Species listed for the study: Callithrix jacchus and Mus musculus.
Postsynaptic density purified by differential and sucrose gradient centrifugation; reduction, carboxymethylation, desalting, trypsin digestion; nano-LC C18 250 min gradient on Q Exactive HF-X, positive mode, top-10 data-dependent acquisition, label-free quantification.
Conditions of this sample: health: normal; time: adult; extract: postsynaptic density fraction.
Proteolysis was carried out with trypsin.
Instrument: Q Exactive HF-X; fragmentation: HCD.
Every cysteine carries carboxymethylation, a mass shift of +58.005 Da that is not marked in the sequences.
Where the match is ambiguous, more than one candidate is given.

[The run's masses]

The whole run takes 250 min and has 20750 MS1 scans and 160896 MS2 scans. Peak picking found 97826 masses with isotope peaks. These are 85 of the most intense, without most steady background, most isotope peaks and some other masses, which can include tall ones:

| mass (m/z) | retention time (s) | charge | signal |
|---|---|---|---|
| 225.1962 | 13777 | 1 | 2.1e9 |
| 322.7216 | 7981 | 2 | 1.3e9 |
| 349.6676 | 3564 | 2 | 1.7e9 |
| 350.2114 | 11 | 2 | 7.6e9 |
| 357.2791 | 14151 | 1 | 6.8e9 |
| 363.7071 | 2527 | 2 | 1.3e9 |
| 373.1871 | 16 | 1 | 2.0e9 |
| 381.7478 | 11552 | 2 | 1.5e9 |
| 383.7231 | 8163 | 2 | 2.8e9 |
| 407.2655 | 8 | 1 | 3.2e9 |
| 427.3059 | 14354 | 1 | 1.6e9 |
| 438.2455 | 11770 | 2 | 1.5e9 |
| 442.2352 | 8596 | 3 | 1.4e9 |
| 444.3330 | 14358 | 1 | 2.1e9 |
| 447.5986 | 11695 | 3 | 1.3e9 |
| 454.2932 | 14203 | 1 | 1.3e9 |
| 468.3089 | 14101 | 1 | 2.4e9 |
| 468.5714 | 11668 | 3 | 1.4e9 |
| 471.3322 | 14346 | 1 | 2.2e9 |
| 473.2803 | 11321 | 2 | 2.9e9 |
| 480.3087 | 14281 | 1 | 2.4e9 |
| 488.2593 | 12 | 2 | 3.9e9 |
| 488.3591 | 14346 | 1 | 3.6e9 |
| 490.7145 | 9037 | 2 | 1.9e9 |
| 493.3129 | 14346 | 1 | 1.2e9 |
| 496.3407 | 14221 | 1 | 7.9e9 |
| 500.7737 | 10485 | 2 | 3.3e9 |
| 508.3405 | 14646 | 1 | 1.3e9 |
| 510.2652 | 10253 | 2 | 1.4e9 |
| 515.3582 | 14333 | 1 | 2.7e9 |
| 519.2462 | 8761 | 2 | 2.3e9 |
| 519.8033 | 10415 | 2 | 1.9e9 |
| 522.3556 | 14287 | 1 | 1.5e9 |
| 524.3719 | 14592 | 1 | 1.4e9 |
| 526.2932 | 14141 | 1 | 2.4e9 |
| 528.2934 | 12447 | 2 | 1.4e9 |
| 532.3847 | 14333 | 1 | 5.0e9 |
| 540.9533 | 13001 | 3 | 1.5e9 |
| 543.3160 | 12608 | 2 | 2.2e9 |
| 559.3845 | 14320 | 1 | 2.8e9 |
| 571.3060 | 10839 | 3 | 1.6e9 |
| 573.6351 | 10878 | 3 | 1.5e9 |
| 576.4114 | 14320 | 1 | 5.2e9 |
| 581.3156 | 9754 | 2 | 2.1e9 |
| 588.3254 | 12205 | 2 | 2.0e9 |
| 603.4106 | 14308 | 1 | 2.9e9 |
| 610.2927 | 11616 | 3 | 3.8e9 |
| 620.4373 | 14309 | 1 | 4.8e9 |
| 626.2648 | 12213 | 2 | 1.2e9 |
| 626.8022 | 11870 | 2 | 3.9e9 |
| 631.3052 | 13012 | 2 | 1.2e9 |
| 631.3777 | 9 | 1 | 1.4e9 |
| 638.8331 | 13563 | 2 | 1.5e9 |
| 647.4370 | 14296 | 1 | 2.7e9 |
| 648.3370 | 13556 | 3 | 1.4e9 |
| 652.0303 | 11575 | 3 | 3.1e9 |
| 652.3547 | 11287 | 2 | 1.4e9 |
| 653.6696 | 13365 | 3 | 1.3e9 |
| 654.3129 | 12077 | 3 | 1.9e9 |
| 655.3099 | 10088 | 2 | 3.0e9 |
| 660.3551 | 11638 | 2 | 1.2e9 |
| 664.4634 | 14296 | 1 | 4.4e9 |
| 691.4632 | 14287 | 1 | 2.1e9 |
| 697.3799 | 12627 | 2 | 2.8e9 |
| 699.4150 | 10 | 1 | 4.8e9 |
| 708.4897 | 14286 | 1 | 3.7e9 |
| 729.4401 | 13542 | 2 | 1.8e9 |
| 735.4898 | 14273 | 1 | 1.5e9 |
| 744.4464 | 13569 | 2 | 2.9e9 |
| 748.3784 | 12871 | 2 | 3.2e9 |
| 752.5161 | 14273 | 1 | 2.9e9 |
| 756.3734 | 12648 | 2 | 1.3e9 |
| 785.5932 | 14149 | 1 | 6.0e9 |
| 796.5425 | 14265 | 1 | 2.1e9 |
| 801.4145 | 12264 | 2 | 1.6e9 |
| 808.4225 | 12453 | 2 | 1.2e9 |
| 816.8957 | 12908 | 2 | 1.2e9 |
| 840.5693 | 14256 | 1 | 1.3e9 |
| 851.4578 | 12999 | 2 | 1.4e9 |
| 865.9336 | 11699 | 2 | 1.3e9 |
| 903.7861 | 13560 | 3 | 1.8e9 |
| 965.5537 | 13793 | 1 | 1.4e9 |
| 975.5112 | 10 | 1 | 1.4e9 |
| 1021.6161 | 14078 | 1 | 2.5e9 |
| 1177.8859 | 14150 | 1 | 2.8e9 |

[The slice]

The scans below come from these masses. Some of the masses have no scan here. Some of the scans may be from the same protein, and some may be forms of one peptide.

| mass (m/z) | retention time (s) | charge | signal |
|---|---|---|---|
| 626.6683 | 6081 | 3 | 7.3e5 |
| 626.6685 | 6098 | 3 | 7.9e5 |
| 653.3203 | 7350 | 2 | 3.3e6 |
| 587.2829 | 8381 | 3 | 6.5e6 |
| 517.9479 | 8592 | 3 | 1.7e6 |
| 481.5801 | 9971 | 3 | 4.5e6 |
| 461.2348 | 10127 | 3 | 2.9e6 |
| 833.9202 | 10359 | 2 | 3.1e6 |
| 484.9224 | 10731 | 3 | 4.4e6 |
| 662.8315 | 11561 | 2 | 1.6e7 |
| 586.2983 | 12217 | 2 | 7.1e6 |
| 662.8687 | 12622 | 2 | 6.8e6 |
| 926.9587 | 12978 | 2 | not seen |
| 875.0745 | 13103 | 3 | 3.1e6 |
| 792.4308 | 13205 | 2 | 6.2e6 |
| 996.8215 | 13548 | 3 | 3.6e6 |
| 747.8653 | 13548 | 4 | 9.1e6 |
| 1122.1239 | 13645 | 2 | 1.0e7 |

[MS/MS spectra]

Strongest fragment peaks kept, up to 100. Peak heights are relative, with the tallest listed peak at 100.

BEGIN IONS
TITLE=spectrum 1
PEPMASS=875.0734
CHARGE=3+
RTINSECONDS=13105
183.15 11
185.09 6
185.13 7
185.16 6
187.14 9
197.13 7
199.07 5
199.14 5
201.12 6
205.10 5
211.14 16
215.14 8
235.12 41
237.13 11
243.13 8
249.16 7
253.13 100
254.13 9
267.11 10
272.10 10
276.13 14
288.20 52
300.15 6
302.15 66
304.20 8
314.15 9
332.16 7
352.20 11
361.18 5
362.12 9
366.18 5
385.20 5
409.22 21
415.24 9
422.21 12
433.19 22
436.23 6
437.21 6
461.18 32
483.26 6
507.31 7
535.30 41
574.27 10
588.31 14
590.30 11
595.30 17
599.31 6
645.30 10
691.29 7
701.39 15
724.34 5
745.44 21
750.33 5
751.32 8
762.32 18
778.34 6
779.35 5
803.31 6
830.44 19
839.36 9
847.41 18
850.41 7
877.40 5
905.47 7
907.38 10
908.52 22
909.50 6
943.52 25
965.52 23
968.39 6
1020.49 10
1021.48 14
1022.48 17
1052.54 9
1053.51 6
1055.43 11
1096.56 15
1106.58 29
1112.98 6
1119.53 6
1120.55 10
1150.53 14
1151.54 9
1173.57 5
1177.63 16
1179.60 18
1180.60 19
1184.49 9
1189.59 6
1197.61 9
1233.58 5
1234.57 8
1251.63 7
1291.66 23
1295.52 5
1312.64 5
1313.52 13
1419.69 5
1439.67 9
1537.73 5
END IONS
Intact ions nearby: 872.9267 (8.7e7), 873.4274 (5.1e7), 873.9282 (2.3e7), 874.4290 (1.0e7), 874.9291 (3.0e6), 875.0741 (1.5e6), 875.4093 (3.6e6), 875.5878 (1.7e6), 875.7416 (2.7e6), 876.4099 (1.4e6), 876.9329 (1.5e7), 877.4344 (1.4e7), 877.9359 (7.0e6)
Matched peaks: 235.12 is y2-H2O; 237.13 is b2; 253.13 is y2; 352.20 is y3; 409.22 is y4; 422.21 is b4; 436.23 is HGQL internal; 483.26 is b9 2+; 507.31 is a5; 535.30 is b5; 590.30 is b11-H2O 2+; 595.30 is y5; 599.31 is b11 2+; 724.34 is y6; 745.44 is b7; 839.36 is y7; 965.52 is b9; 1055.43 is y9; 1096.56 is b10; 1179.60 is b11-H2O; 1180.60 is b11-NH3; 1184.49 is y10; 1197.61 is b11; 1234.57 is b22 2+; 1295.52 is y11-H2O; 1313.52 is y11
Match: VHGQLPLYGMTIEESEDEWGVPH
Reliability: almost certain, 99%

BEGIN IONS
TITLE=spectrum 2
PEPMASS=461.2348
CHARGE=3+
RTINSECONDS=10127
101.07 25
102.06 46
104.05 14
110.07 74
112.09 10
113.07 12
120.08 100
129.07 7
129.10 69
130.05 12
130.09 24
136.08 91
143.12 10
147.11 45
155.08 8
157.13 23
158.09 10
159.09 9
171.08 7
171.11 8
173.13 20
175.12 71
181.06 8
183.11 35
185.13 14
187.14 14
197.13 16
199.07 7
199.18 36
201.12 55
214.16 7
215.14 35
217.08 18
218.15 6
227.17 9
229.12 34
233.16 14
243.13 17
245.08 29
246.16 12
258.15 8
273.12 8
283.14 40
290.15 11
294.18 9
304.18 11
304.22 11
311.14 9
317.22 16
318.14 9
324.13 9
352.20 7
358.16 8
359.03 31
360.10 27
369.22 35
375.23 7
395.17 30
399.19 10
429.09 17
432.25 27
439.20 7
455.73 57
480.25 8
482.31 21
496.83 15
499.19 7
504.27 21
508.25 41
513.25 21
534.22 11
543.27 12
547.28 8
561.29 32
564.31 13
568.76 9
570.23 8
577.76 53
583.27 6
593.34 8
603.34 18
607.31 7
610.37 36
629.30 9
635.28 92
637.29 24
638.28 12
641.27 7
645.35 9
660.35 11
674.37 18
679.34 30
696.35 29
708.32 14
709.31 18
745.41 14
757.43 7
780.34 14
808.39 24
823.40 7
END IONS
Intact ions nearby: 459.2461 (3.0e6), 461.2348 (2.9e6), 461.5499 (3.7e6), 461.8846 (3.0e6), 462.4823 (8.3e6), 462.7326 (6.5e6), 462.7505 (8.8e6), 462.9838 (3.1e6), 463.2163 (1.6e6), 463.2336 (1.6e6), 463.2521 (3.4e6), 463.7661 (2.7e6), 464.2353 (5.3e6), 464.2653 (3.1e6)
Matched peaks: 102.06 is imm E; 110.07 is imm H; 129.10 is y1-H2O; 130.09 is y1-NH3; 147.11 is y1; 317.22 is y3; 324.13 is b3; 395.17 is b4; 432.25 is y4; 480.25 is a5; 508.25 is b5; 543.27 is y5-H2O; 561.29 is y5; 637.29 is b6; 674.37 is y6; 708.32 is b7; 745.41 is y7
Match: HGEALEALEN(+0.98)GIK
Reliability: almost certain, 99%

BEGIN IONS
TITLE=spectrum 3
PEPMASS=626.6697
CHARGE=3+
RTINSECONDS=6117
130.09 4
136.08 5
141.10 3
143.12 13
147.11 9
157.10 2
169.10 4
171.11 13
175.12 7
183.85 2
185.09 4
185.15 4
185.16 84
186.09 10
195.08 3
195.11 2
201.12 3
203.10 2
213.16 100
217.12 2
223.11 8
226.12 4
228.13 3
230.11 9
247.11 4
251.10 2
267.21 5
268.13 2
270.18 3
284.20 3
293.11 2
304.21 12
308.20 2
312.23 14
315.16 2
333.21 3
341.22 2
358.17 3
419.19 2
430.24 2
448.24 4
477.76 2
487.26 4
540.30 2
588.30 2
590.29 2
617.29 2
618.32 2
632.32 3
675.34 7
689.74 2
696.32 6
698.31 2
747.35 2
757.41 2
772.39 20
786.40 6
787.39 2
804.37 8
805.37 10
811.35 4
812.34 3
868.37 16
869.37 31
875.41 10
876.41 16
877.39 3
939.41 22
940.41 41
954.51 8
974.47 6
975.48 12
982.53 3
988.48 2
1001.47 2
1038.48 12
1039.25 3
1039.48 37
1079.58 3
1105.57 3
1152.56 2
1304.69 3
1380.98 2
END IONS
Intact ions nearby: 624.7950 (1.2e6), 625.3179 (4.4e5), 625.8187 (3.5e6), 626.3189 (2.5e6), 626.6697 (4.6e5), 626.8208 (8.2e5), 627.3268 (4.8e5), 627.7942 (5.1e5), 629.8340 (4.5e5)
Matched peaks: 175.12 is y1; 230.11 is b2; 358.17 is b3; 430.24 is y4; 448.24 is b8 2+; 487.26 is y5; 540.30 is y11 2+; 588.30 is y6; 675.34 is y7; 772.39 is y8; 975.48 is b9-NH3; 982.53 is y10; 1079.58 is y11; 1304.69 is y13
Match: TQQSKPQPPLPSTGPASR as its M+1 isotope
Reliability: highly likely, 90%

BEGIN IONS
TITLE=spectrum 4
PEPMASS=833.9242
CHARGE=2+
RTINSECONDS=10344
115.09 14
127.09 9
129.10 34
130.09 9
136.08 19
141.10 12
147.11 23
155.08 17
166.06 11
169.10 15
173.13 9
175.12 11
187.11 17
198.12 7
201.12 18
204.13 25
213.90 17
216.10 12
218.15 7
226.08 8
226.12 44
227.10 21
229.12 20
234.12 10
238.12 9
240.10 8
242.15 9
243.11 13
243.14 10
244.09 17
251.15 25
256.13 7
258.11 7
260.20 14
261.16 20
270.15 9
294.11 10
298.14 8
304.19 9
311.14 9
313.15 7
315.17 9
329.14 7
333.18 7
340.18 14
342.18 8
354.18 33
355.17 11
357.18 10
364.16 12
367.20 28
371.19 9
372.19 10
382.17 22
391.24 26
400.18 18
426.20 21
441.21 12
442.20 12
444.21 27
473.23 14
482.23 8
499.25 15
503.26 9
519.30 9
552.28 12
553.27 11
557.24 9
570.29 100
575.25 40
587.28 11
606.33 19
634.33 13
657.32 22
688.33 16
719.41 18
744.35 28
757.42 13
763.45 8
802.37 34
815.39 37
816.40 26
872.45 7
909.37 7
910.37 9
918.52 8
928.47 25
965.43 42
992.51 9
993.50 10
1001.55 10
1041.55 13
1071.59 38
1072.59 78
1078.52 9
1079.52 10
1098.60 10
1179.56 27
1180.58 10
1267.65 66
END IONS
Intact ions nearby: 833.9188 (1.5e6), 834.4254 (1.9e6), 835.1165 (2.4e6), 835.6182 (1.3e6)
Matched peaks: 129.10 is y1-H2O; 130.09 is y1-NH3; 147.11 is y1; 226.12 is GPA internal; 243.14 is y2-H2O; 261.16 is y2; 298.14 is APE internal; 311.14 is b4-H2O; 313.15 is SGPA internal; 329.14 is b4; 340.18 is PEL internal; 372.19 is a5; 382.17 is b5-H2O; 400.18 is b5; 473.23 is y4; 552.28 is y5-H2O; 570.29 is y5; 634.33 is y12 2+; 657.32 is y6; 744.35 is y7; 815.39 is y8; 928.47 is y9; 992.51 is b11-H2O; 1041.55 is y10; 1079.52 is b12-H2O; 1267.65 is y12
Match: SSGPAPELLASSPPDNK
Reliability: highly likely, 90%

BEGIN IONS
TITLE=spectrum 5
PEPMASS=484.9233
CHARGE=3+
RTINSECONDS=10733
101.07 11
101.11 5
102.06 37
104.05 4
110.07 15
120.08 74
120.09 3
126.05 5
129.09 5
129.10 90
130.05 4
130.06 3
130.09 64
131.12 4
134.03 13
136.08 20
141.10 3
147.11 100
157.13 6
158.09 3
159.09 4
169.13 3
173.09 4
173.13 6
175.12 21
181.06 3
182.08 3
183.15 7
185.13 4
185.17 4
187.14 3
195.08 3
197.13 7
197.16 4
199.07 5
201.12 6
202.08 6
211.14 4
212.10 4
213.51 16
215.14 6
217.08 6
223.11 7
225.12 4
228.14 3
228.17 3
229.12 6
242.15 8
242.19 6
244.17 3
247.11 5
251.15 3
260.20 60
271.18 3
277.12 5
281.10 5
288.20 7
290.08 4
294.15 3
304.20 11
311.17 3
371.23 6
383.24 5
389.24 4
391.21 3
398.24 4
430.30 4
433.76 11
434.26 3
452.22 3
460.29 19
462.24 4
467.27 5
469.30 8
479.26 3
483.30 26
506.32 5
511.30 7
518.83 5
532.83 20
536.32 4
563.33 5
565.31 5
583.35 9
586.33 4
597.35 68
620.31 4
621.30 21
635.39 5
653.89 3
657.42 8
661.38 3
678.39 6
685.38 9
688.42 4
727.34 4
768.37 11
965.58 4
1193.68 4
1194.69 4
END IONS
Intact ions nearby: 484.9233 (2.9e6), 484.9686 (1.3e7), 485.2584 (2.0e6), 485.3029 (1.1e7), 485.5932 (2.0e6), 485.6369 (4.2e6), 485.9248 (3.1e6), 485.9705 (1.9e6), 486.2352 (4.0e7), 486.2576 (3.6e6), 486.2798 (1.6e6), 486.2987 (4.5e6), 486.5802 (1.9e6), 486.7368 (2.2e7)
Matched peaks: 101.07 is imm Q; 101.11 is a1; 102.06 is imm E; 120.08 is imm F; 158.09 is y1-NH3; 175.12 is y1; 211.14 is b2-NH3; 228.17 is b2; 271.18 is y2-NH3; 288.20 is y2; 460.29 is y4; 621.30 is y5; 685.38 is b6; 768.37 is y6
Match: KVLQSEFCTAIR
Reliability: almost certain, 99%

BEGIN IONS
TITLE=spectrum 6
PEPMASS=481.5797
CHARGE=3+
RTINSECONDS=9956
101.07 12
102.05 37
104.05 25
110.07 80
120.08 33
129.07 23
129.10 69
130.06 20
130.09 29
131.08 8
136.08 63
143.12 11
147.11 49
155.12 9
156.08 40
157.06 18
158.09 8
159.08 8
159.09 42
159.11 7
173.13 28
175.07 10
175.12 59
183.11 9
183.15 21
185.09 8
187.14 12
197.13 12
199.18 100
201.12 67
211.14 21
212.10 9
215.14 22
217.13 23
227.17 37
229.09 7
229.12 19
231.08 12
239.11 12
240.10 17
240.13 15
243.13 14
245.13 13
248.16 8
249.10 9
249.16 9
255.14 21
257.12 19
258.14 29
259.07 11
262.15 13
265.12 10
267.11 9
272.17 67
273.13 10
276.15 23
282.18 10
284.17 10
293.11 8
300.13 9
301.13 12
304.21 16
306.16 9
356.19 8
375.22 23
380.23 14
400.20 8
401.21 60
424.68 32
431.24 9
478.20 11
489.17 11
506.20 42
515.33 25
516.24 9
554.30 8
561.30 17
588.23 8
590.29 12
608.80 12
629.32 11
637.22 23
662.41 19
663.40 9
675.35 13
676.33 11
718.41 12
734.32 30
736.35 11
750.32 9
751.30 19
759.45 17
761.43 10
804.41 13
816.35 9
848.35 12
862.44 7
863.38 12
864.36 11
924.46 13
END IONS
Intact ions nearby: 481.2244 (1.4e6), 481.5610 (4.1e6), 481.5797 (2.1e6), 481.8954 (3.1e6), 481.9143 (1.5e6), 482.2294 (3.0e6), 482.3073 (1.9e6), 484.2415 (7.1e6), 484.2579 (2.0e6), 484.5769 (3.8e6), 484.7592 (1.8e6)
Matched peaks: 102.05 is imm E; 110.07 is imm H; 136.08 is imm Y; 158.09 is y1-NH3; 175.12 is y1; 199.18 is a2; 227.17 is b2; 306.16 is y5-H2O 2+; 401.21 is y3; 516.24 is y4; 629.32 is y5; 924.46 is y8
Match: LLYEGTHLDPER
Reliability: almost certain, 98%

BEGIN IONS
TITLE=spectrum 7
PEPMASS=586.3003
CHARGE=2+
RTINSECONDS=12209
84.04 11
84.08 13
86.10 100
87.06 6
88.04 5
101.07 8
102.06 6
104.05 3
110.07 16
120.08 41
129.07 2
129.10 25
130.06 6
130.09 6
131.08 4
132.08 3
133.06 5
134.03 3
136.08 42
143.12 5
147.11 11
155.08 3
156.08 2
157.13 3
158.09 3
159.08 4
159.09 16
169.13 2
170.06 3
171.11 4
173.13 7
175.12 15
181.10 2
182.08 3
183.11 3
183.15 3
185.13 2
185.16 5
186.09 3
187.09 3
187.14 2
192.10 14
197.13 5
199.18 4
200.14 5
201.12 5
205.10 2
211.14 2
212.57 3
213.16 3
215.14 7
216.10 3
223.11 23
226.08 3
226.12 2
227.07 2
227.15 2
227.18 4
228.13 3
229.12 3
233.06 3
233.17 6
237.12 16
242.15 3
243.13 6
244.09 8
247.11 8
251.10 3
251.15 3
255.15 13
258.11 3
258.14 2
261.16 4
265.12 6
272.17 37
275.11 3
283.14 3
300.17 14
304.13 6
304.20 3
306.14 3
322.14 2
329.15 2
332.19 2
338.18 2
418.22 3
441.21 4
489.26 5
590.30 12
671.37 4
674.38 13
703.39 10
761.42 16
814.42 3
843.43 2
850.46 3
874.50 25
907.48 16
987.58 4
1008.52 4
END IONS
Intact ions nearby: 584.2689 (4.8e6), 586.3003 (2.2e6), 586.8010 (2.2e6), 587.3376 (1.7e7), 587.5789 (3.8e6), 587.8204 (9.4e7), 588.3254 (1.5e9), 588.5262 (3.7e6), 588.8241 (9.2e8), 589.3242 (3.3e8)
Matched peaks: 86.10 is imm L/I; 120.08 is imm F; 136.08 is imm Y; 158.09 is y1-NH3; 159.09 is imm W; 175.12 is y1; 237.12 is a2; 247.11 is b2-H2O; 265.12 is b2; 304.13 is b3-H2O; 306.14 is TGF internal; 322.14 is b3; 418.22 is y3; 489.26 is y4; 590.30 is y5; 703.39 is y6; 850.46 is y7; 907.48 is y8; 1008.52 is y9
Match: YTGFLTAGWR
Reliability: almost certain, 99%

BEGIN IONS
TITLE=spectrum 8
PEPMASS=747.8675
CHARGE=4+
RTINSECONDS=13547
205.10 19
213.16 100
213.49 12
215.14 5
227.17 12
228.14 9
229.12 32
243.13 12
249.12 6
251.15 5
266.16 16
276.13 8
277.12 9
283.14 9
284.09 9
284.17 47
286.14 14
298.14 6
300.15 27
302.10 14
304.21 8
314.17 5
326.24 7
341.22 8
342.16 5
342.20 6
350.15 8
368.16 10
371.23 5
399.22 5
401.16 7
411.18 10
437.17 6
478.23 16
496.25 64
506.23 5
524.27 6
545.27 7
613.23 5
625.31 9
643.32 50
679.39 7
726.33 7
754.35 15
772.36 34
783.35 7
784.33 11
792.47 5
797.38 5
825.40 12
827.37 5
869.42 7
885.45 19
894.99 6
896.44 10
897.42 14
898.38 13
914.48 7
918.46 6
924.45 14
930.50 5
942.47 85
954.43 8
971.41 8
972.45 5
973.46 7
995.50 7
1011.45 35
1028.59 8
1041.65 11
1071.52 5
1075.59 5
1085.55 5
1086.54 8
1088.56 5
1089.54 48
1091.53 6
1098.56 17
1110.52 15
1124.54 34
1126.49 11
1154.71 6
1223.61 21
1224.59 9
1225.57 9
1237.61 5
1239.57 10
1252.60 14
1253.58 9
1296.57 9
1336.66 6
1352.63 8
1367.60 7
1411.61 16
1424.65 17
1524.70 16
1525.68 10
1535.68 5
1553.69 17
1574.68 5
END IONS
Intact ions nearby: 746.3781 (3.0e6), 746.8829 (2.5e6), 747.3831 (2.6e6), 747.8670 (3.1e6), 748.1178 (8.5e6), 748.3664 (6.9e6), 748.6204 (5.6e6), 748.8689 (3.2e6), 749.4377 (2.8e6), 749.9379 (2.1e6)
Matched peaks: 205.10 is FG internal; 213.16 is b2; 215.14 is LE-CO internal; 227.17 is LL internal; 228.14 is LN internal; 229.12 is LD internal; 243.13 is LE internal; 249.12 is EF-CO internal; 251.15 is HL internal; 266.16 is y2-H2O; 277.12 is EF internal; 284.17 is y2; 286.14 is DAV internal; 300.15 is LDA internal; 302.10 is EGD internal; 326.24 is b3; 341.22 is LNL internal; 342.20 is LLD internal; 350.15 is PDH internal; 399.22 is LDAV internal; 401.16 is VEGD internal; 496.25 is y4; 545.27 is y9 2+; 625.31 is y5-H2O; 643.32 is y5; 754.35 is y6-H2O; 772.36 is y6; 885.45 is y7; 924.45 is y8-H2O; 942.47 is y8; 1071.52 is y9-H2O; 1089.54 is y9; 1223.61 is b11; 1252.60 is y10; 1424.65 is y12; 1535.68 is y13-H2O; 1553.69 is y13
Match: VLLDAVCSHLNLVEGDYFGLEFPDHK
Reliability: almost certain, 99%

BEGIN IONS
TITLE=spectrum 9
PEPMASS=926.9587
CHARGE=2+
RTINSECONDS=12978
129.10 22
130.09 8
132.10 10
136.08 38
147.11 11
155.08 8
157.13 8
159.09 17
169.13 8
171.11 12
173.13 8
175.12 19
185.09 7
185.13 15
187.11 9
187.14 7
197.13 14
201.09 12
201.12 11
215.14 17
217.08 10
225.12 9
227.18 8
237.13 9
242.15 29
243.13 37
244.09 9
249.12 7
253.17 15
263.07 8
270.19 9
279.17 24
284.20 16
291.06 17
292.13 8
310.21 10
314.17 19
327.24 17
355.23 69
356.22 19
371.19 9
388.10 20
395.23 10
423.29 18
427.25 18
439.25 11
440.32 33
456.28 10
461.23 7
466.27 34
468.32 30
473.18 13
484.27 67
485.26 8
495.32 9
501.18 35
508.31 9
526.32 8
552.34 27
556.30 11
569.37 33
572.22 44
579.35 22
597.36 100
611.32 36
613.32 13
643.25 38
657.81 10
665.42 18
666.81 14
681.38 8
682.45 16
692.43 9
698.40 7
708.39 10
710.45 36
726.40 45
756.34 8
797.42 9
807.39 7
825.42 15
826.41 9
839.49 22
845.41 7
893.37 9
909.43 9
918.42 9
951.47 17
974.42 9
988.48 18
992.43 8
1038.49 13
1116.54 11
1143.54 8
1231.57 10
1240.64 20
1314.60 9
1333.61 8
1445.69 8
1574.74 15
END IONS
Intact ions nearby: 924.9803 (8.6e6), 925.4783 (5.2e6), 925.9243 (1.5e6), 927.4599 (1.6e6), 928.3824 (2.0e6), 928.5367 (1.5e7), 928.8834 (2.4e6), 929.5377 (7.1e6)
Matched peaks: 132.10 is y1; 136.08 is imm Y; 253.17 is b2-NH3; 270.19 is b2; 279.17 is y2; 657.81 is b12-H2O 2+; 666.81 is b12 2+; 797.42 is a8; 825.42 is b8; 988.48 is b9; 1116.54 is b10; 1231.57 is b11; 1314.60 is b12-H2O; 1445.69 is b13; 1574.74 is b14
Match: LRPDANSAYQDTLEFL
Reliability: highly likely, 90%

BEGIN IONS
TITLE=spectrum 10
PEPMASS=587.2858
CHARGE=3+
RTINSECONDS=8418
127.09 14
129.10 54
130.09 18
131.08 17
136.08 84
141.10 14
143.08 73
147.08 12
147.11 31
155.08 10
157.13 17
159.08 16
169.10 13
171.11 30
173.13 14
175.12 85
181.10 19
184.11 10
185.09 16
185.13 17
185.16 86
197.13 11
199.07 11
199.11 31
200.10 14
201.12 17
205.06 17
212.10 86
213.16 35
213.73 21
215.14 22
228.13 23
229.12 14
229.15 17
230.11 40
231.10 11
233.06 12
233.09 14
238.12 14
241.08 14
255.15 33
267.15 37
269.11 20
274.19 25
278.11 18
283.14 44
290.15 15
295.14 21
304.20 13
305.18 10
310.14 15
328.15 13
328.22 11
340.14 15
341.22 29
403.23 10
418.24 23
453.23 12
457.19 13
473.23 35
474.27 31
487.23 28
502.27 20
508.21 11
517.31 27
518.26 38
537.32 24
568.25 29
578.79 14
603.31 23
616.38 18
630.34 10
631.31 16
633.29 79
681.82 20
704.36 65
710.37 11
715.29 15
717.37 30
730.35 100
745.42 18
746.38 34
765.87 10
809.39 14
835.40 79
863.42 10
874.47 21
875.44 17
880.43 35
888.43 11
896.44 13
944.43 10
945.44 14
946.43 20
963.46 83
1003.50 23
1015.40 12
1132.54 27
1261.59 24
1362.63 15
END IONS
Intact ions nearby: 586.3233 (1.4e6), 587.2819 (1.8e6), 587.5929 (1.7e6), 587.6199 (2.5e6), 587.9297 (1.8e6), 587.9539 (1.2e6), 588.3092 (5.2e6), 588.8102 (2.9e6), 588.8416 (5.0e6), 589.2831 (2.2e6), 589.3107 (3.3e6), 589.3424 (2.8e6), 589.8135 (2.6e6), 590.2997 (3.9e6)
Matched peaks: 143.08 is b2; 175.12 is y1; 212.10 is b3-H2O; 230.11 is b3; 283.14 is b4-H2O; 290.15 is y2; 310.14 is PTE-H2O internal; 328.15 is PTE internal; 418.24 is y3; 457.19 is PTEE internal; 517.31 is y4; 616.38 is y5; 631.31 is y10 2+; 681.82 is y11 2+; 730.35 is y12 2+; 745.42 is y6; 765.87 is y13 2+; 809.39 is y14 2+; 874.47 is y7; 1003.50 is y8; 1015.40 is b10; 1132.54 is y9; 1261.59 is y10; 1362.63 is y11
Match: AASAPTEEEEEVVKDR
Reliability: almost certain, 99%
Further peaks fit a co-eluting peptide: HMALDM(+15.99)GNEIDTQNR, 3+, precursor 587.59. Ions: 269.11 is b2; 340.14 is b3; 453.23 is b4; 568.25 is b5; 633.29 is y5; 715.29 is b6; 746.38 is y6

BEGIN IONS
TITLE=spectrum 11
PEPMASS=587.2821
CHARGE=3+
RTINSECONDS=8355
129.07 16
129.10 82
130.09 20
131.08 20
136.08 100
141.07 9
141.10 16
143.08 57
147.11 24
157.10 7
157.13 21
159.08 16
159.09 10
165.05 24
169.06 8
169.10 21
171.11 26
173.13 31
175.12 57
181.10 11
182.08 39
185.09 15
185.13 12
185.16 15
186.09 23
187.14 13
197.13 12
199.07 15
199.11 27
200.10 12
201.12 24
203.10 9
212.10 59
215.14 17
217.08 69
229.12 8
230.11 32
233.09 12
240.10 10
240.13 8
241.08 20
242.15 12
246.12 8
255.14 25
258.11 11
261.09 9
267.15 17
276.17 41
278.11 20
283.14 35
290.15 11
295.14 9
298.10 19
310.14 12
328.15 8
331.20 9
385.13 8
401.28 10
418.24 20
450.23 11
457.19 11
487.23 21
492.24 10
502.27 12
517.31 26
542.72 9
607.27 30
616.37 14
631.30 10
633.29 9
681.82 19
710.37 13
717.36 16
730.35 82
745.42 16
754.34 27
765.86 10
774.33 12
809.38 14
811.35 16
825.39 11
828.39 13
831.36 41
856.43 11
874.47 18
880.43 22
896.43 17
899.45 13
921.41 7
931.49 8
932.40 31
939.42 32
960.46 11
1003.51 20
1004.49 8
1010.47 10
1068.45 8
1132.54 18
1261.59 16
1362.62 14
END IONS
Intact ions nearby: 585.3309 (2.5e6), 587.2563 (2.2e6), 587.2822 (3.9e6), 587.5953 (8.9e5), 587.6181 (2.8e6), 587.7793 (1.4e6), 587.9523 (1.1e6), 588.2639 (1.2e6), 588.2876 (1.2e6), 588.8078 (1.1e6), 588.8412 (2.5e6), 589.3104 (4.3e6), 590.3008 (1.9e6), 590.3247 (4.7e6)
Same precursor as scan 10. Shared peaks include scan 10's y9, y10, y10 2+, y11, y11 2+, y12 2+, y13 2+ and y14 2+.
Matched peaks: 143.08 is b2; 175.12 is y1; 212.10 is b3-H2O; 230.11 is b3; 283.14 is b4-H2O; 290.15 is y2; 310.14 is PTE-H2O internal; 328.15 is PTE internal; 418.24 is y3; 457.19 is PTEE internal; 517.31 is y4; 616.37 is y5; 631.30 is y10 2+; 681.82 is y11 2+; 730.35 is y12 2+; 745.42 is y6; 765.86 is y13 2+; 809.38 is y14 2+; 874.47 is y7; 1003.51 is y8; 1132.54 is y9; 1261.59 is y10; 1362.62 is y11
Match: AASAPTEEEEEVVKDR
Reliability: almost certain, 99%

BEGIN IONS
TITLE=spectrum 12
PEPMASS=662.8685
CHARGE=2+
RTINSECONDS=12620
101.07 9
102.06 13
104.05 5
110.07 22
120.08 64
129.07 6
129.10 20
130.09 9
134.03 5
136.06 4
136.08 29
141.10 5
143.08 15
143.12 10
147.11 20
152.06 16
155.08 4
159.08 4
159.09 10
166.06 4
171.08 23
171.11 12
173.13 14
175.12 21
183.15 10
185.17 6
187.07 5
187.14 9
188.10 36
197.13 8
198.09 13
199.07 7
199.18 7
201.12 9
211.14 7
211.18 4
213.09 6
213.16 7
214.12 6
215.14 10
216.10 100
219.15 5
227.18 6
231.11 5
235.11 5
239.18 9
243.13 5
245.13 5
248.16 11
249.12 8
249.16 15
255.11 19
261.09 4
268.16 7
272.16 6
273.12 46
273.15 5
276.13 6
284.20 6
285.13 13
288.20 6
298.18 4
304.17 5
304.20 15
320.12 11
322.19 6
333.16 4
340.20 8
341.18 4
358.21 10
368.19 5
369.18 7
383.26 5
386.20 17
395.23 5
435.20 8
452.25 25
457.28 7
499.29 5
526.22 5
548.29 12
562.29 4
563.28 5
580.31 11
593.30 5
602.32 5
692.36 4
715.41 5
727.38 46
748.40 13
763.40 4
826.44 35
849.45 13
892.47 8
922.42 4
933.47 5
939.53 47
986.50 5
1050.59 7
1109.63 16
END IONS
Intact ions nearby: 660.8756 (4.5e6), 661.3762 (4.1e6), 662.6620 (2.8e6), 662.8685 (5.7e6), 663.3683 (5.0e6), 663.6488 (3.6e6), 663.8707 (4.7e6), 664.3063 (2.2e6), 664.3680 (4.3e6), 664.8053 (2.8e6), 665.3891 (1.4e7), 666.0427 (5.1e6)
Matched peaks: 101.07 is imm Q; 120.08 is imm F; 129.10 is y1-H2O; 130.09 is y1-NH3; 143.12 is GI-CO internal; 147.11 is y1; 159.08 is TG internal; 171.11 is GI internal; 185.17 is LV-CO internal; 188.10 is a2; 198.09 is b2-H2O; 199.07 is b2-NH3; 199.18 is IL-CO internal; 213.16 is LV internal; 216.10 is b2; 227.18 is IL internal; 231.11 is FT-H2O internal; 245.13 is a3; 248.16 is y2; 249.12 is FT internal; 255.11 is b3-H2O; 273.12 is b3; 276.13 is FQ internal; 284.20 is GIL internal; 333.16 is FQG internal; 358.21 is a4; 368.19 is b4-H2O; 369.18 is b4-NH3; 383.26 is GILV internal; 386.20 is b4; 395.23 is y3; 452.25 is y4; 499.29 is b5; 562.29 is y5-H2O; 563.28 is y5-NH3; 580.31 is y5; 727.38 is y6; 826.44 is y7; 939.53 is y8; 1109.63 is y10
Match: NTGILVFQGFTK
Reliability: almost certain, 99%

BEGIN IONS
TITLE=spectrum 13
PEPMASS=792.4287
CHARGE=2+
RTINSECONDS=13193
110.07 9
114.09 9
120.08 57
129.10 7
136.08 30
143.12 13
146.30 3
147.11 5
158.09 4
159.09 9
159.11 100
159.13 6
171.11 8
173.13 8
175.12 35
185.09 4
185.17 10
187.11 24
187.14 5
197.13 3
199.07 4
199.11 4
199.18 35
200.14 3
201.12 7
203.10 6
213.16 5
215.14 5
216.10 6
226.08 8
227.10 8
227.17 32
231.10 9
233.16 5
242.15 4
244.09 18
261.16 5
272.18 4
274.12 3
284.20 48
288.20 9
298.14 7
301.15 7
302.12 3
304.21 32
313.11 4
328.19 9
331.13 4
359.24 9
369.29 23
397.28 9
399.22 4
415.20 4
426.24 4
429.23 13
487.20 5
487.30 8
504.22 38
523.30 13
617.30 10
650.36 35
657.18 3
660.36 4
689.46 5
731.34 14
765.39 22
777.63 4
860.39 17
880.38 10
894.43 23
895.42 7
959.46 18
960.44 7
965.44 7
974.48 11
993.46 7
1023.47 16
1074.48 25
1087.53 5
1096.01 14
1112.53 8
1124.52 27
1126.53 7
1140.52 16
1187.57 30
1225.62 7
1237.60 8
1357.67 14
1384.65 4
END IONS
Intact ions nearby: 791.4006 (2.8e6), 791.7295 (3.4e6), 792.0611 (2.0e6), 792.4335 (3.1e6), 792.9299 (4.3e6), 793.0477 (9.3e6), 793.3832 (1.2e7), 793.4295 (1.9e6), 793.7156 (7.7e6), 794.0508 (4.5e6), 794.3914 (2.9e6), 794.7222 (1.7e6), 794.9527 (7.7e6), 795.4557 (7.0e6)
Matched peaks: 158.09 is y1-NH3; 175.12 is y1; 199.18 is a2; 227.17 is b2; 284.20 is b3; 328.19 is LDV internal; 369.29 is a4; 397.28 is b4; 399.22 is GILD internal; 487.20 is y4-NH3; 504.22 is y4; 617.30 is y5; 731.34 is y6; 860.39 is y7; 959.46 is y8; 1074.48 is y9; 1187.57 is y10; 1357.67 is y12
Match: LLGILDVENIPCAR
Reliability: almost certain, 99%

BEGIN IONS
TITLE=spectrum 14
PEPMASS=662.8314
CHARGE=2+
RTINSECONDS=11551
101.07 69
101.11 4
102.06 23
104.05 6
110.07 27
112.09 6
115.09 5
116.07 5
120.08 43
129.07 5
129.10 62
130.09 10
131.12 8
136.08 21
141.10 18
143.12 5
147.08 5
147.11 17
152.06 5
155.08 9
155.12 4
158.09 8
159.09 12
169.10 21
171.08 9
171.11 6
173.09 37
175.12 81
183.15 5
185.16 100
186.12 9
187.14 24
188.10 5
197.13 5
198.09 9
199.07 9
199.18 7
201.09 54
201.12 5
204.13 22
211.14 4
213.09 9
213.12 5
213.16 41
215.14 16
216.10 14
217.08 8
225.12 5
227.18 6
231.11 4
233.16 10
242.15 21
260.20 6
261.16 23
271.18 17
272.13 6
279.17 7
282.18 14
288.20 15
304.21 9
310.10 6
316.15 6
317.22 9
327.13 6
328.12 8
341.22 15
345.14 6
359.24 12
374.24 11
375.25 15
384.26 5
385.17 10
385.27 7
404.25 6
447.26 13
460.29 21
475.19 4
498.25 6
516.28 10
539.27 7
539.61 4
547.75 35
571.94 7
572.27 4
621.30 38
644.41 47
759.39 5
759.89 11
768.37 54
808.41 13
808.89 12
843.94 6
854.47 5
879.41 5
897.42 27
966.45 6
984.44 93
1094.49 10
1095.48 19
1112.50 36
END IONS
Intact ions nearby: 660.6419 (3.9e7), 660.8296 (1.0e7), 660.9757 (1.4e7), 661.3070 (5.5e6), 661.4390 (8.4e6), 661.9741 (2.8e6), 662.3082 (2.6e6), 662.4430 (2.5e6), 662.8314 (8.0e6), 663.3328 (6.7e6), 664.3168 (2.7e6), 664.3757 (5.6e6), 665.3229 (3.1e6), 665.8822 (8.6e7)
Compared with scan 5, this peptide measures about 128.10 Da lighter. Shared peaks include scan 5's y1, y2, y4, y5 and y6.
Matched peaks: 101.07 is imm Q; 102.06 is imm E; 112.09 is imm R-NH3; 120.08 is imm F; 155.08 is TA-H2O internal; 158.09 is y1-NH3; 173.09 is TA internal; 175.12 is y1; 185.16 is a2; 188.10 is QS-CO internal; 198.09 is QS-H2O internal; 199.07 is SE-H2O internal; 213.16 is b2; 216.10 is QS internal; 217.08 is SE internal; 242.15 is LQ internal; 271.18 is y2-NH3; 288.20 is y2; 327.13 is QSE-H2O internal; 341.22 is b3; 345.14 is QSE internal; 359.24 is y3; 460.29 is y4; 547.75 is y9-H2O 2+; 621.30 is y5; 768.37 is y6; 879.41 is y7-H2O; 897.42 is y7; 984.44 is y8; 1094.49 is y9-H2O; 1095.48 is y9-NH3; 1112.50 is y9
Match: VLQSEFCTAIR
Reliability: almost certain, 99%

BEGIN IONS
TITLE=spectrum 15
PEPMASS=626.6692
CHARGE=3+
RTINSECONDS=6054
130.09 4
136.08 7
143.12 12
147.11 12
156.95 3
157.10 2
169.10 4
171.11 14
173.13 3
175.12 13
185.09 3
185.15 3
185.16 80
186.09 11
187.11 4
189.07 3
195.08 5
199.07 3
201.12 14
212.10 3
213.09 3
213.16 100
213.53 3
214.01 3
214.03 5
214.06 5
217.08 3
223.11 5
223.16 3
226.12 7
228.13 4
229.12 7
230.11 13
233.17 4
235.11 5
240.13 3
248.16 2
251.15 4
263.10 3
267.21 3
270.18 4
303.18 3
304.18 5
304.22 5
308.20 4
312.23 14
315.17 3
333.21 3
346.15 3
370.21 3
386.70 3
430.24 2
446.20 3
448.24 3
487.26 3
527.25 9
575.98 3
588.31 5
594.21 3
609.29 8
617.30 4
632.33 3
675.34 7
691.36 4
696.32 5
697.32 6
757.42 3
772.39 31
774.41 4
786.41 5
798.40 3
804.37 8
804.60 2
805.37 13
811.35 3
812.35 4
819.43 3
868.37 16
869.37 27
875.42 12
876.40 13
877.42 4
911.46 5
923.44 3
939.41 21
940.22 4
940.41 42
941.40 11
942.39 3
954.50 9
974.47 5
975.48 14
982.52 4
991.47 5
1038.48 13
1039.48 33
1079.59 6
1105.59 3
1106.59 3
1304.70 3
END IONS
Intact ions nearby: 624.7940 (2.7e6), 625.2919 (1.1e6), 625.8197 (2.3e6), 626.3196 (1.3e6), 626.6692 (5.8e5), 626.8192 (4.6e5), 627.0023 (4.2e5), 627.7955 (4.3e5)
Matched peaks: 175.12 is y1; 212.10 is b2-H2O; 213.09 is b2-NH3; 230.11 is b2; 386.70 is y8 2+; 430.24 is y4; 448.24 is b8 2+; 487.26 is y5; 588.31 is y6; 675.34 is y7; 772.39 is y8; 798.40 is b7; 975.48 is b9-NH3; 982.52 is y10; 1079.59 is y11; 1105.59 is b10; 1106.59 is b10 isotope; 1304.70 is y13
Match: TQQSKPQPPLPSTGPASR as its M+1 isotope
Reliability: highly likely, 90%

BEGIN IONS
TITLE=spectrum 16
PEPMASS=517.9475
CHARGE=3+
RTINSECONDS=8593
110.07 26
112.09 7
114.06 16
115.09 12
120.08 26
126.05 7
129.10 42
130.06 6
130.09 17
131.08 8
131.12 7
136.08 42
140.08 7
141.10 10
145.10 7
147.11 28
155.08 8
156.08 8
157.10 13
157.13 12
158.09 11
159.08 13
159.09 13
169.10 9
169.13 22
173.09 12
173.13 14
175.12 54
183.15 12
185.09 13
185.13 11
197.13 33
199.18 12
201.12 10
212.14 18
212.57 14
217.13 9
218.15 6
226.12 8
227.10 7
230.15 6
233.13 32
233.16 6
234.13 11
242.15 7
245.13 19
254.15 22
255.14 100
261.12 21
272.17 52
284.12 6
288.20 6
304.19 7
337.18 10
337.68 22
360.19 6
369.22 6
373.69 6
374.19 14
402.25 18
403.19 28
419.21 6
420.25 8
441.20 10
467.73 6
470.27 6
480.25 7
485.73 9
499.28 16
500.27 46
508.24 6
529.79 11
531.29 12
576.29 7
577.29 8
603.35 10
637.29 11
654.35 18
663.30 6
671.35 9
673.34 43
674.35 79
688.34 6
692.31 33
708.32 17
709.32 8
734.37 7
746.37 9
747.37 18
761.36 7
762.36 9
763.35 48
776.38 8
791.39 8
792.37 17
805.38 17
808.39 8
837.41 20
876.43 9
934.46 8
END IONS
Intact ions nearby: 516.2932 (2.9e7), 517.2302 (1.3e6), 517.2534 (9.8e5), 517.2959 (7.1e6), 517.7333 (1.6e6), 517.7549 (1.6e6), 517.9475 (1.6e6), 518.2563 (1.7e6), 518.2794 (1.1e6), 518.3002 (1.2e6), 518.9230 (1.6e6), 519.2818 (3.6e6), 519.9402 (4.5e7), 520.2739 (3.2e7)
Matched peaks: 110.07 is imm H; 112.09 is imm R-NH3; 158.09 is y1-NH3; 175.12 is y1; 183.15 is a2; 255.14 is y2-NH3; 272.17 is y2; 470.27 is y4; 480.25 is y14 3+; 529.79 is y10 2+; 654.35 is y6; 671.35 is y13 2+
Match: LPPGEPGLHPSPTPR
Reliability: more likely than not, 70%

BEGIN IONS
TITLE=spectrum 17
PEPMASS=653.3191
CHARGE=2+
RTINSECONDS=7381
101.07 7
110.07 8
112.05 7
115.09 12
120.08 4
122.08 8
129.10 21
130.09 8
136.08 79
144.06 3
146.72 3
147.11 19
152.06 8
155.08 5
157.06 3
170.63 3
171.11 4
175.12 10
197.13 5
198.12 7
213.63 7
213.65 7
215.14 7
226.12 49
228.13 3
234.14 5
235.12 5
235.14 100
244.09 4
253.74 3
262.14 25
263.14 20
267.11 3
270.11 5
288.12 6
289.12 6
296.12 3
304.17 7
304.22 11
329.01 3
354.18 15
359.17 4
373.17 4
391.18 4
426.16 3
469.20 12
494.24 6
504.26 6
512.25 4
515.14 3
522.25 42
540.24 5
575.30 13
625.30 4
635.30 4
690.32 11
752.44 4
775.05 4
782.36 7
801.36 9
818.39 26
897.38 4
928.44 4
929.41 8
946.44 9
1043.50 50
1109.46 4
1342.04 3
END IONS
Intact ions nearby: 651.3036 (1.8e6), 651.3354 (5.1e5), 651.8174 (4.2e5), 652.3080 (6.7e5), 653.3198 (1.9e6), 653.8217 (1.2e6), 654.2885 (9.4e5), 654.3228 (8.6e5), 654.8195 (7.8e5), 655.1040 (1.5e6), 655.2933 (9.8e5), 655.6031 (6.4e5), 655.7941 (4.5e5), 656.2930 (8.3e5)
Matched peaks: 101.07 is imm Q; 129.10 is y1-H2O; 130.09 is y1-NH3; 136.08 is imm Y; 147.11 is y1; 197.13 is VP internal; 198.12 is PQ-CO internal; 226.12 is PQ internal; 235.14 is a2; 244.09 is QD internal; 262.14 is y2; 263.14 is b2; 354.18 is PQQ internal; 373.17 is y3-H2O; 391.18 is y3; 469.20 is PQQD internal; 504.26 is y4; 522.25 is y9 2+; 540.24 is PQQDA internal; 575.30 is y5; 690.32 is y6; 801.36 is y7-NH3; 818.39 is y7; 928.44 is y8-H2O; 929.41 is y8-NH3; 946.44 is y8; 1043.50 is y9
Match: YVPQQDALEDK
Reliability: almost certain, 99%

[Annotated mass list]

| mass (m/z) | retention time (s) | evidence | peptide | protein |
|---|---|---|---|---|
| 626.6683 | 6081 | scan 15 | TQQSKPQPPLPSTGPASR as its M+1 isotope | a variant or close relative of FARP1 |
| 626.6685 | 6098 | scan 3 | TQQSKPQPPLPSTGPASR as its M+1 isotope | a variant or close relative of FARP1 |
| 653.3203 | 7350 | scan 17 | YVPQQDALEDK | FARP1 |
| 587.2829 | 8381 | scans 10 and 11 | AASAPTEEEEEVVKDR | FARP1 |
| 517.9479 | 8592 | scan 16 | LPPGEPGLHPSPTPR (uncertain) | FARP1, if the peptide is right |
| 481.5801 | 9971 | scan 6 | LLYEGTHLDPER | Cytochrome c oxidase assembly protein COX20, mitochondrial (A0A2R8M3V0) |
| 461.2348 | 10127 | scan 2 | HGEALEALEN(+0.98)GIK | FARP1 |
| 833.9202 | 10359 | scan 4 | SSGPAPELLASSPPDNK | FARP1 |
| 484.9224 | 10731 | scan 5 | KVLQSEFCTAIR | Lin7a |
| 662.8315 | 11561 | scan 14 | VLQSEFCTAIR | Lin7a |
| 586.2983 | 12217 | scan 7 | YTGFLTAGWR | MRPL41 |
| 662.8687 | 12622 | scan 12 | NTGILVFQGFTK | FARP1 |
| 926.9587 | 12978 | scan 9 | LRPDANSAYQDTLEFL | FARP1 |
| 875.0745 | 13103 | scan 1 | VHGQLPLYGMTIEESEDEWGVPH | FARP1 |
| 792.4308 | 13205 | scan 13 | LLGILDVENIPCAR | Cytochrome c oxidase assembly protein COX20, mitochondrial (A0A2R8M3V0) |
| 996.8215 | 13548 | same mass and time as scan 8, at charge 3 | VLLDAVCSHLNLVEGDYFGLEFPDHK | FARP1 |
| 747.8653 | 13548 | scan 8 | VLLDAVCSHLNLVEGDYFGLEFPDHK | FARP1 |
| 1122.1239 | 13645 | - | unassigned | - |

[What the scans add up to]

- Scans 1, 2, 3, 4, 8, 9, 10, 11, 12, 15 and 17: 9 peptides of FERM, ARHGEF and pleckstrin domain-containing protein 1 (FARP1, F7HNL0) or of its close relatives. Scan 16 may belong here too.
- Scans 5 and 14: 2 peptides of Protein lin-7 homolog A (Lin7a, Q8JZS0, Mus musculus). These scans cover residues 55-66 of its 233 residues.
- Scans 6 and 13: 2 peptides of Cytochrome c oxidase assembly protein COX20, mitochondrial (LOC100395188, A0A2R8M3V0). These scans cover residues 29-42 and 110-121 of its 130 residues.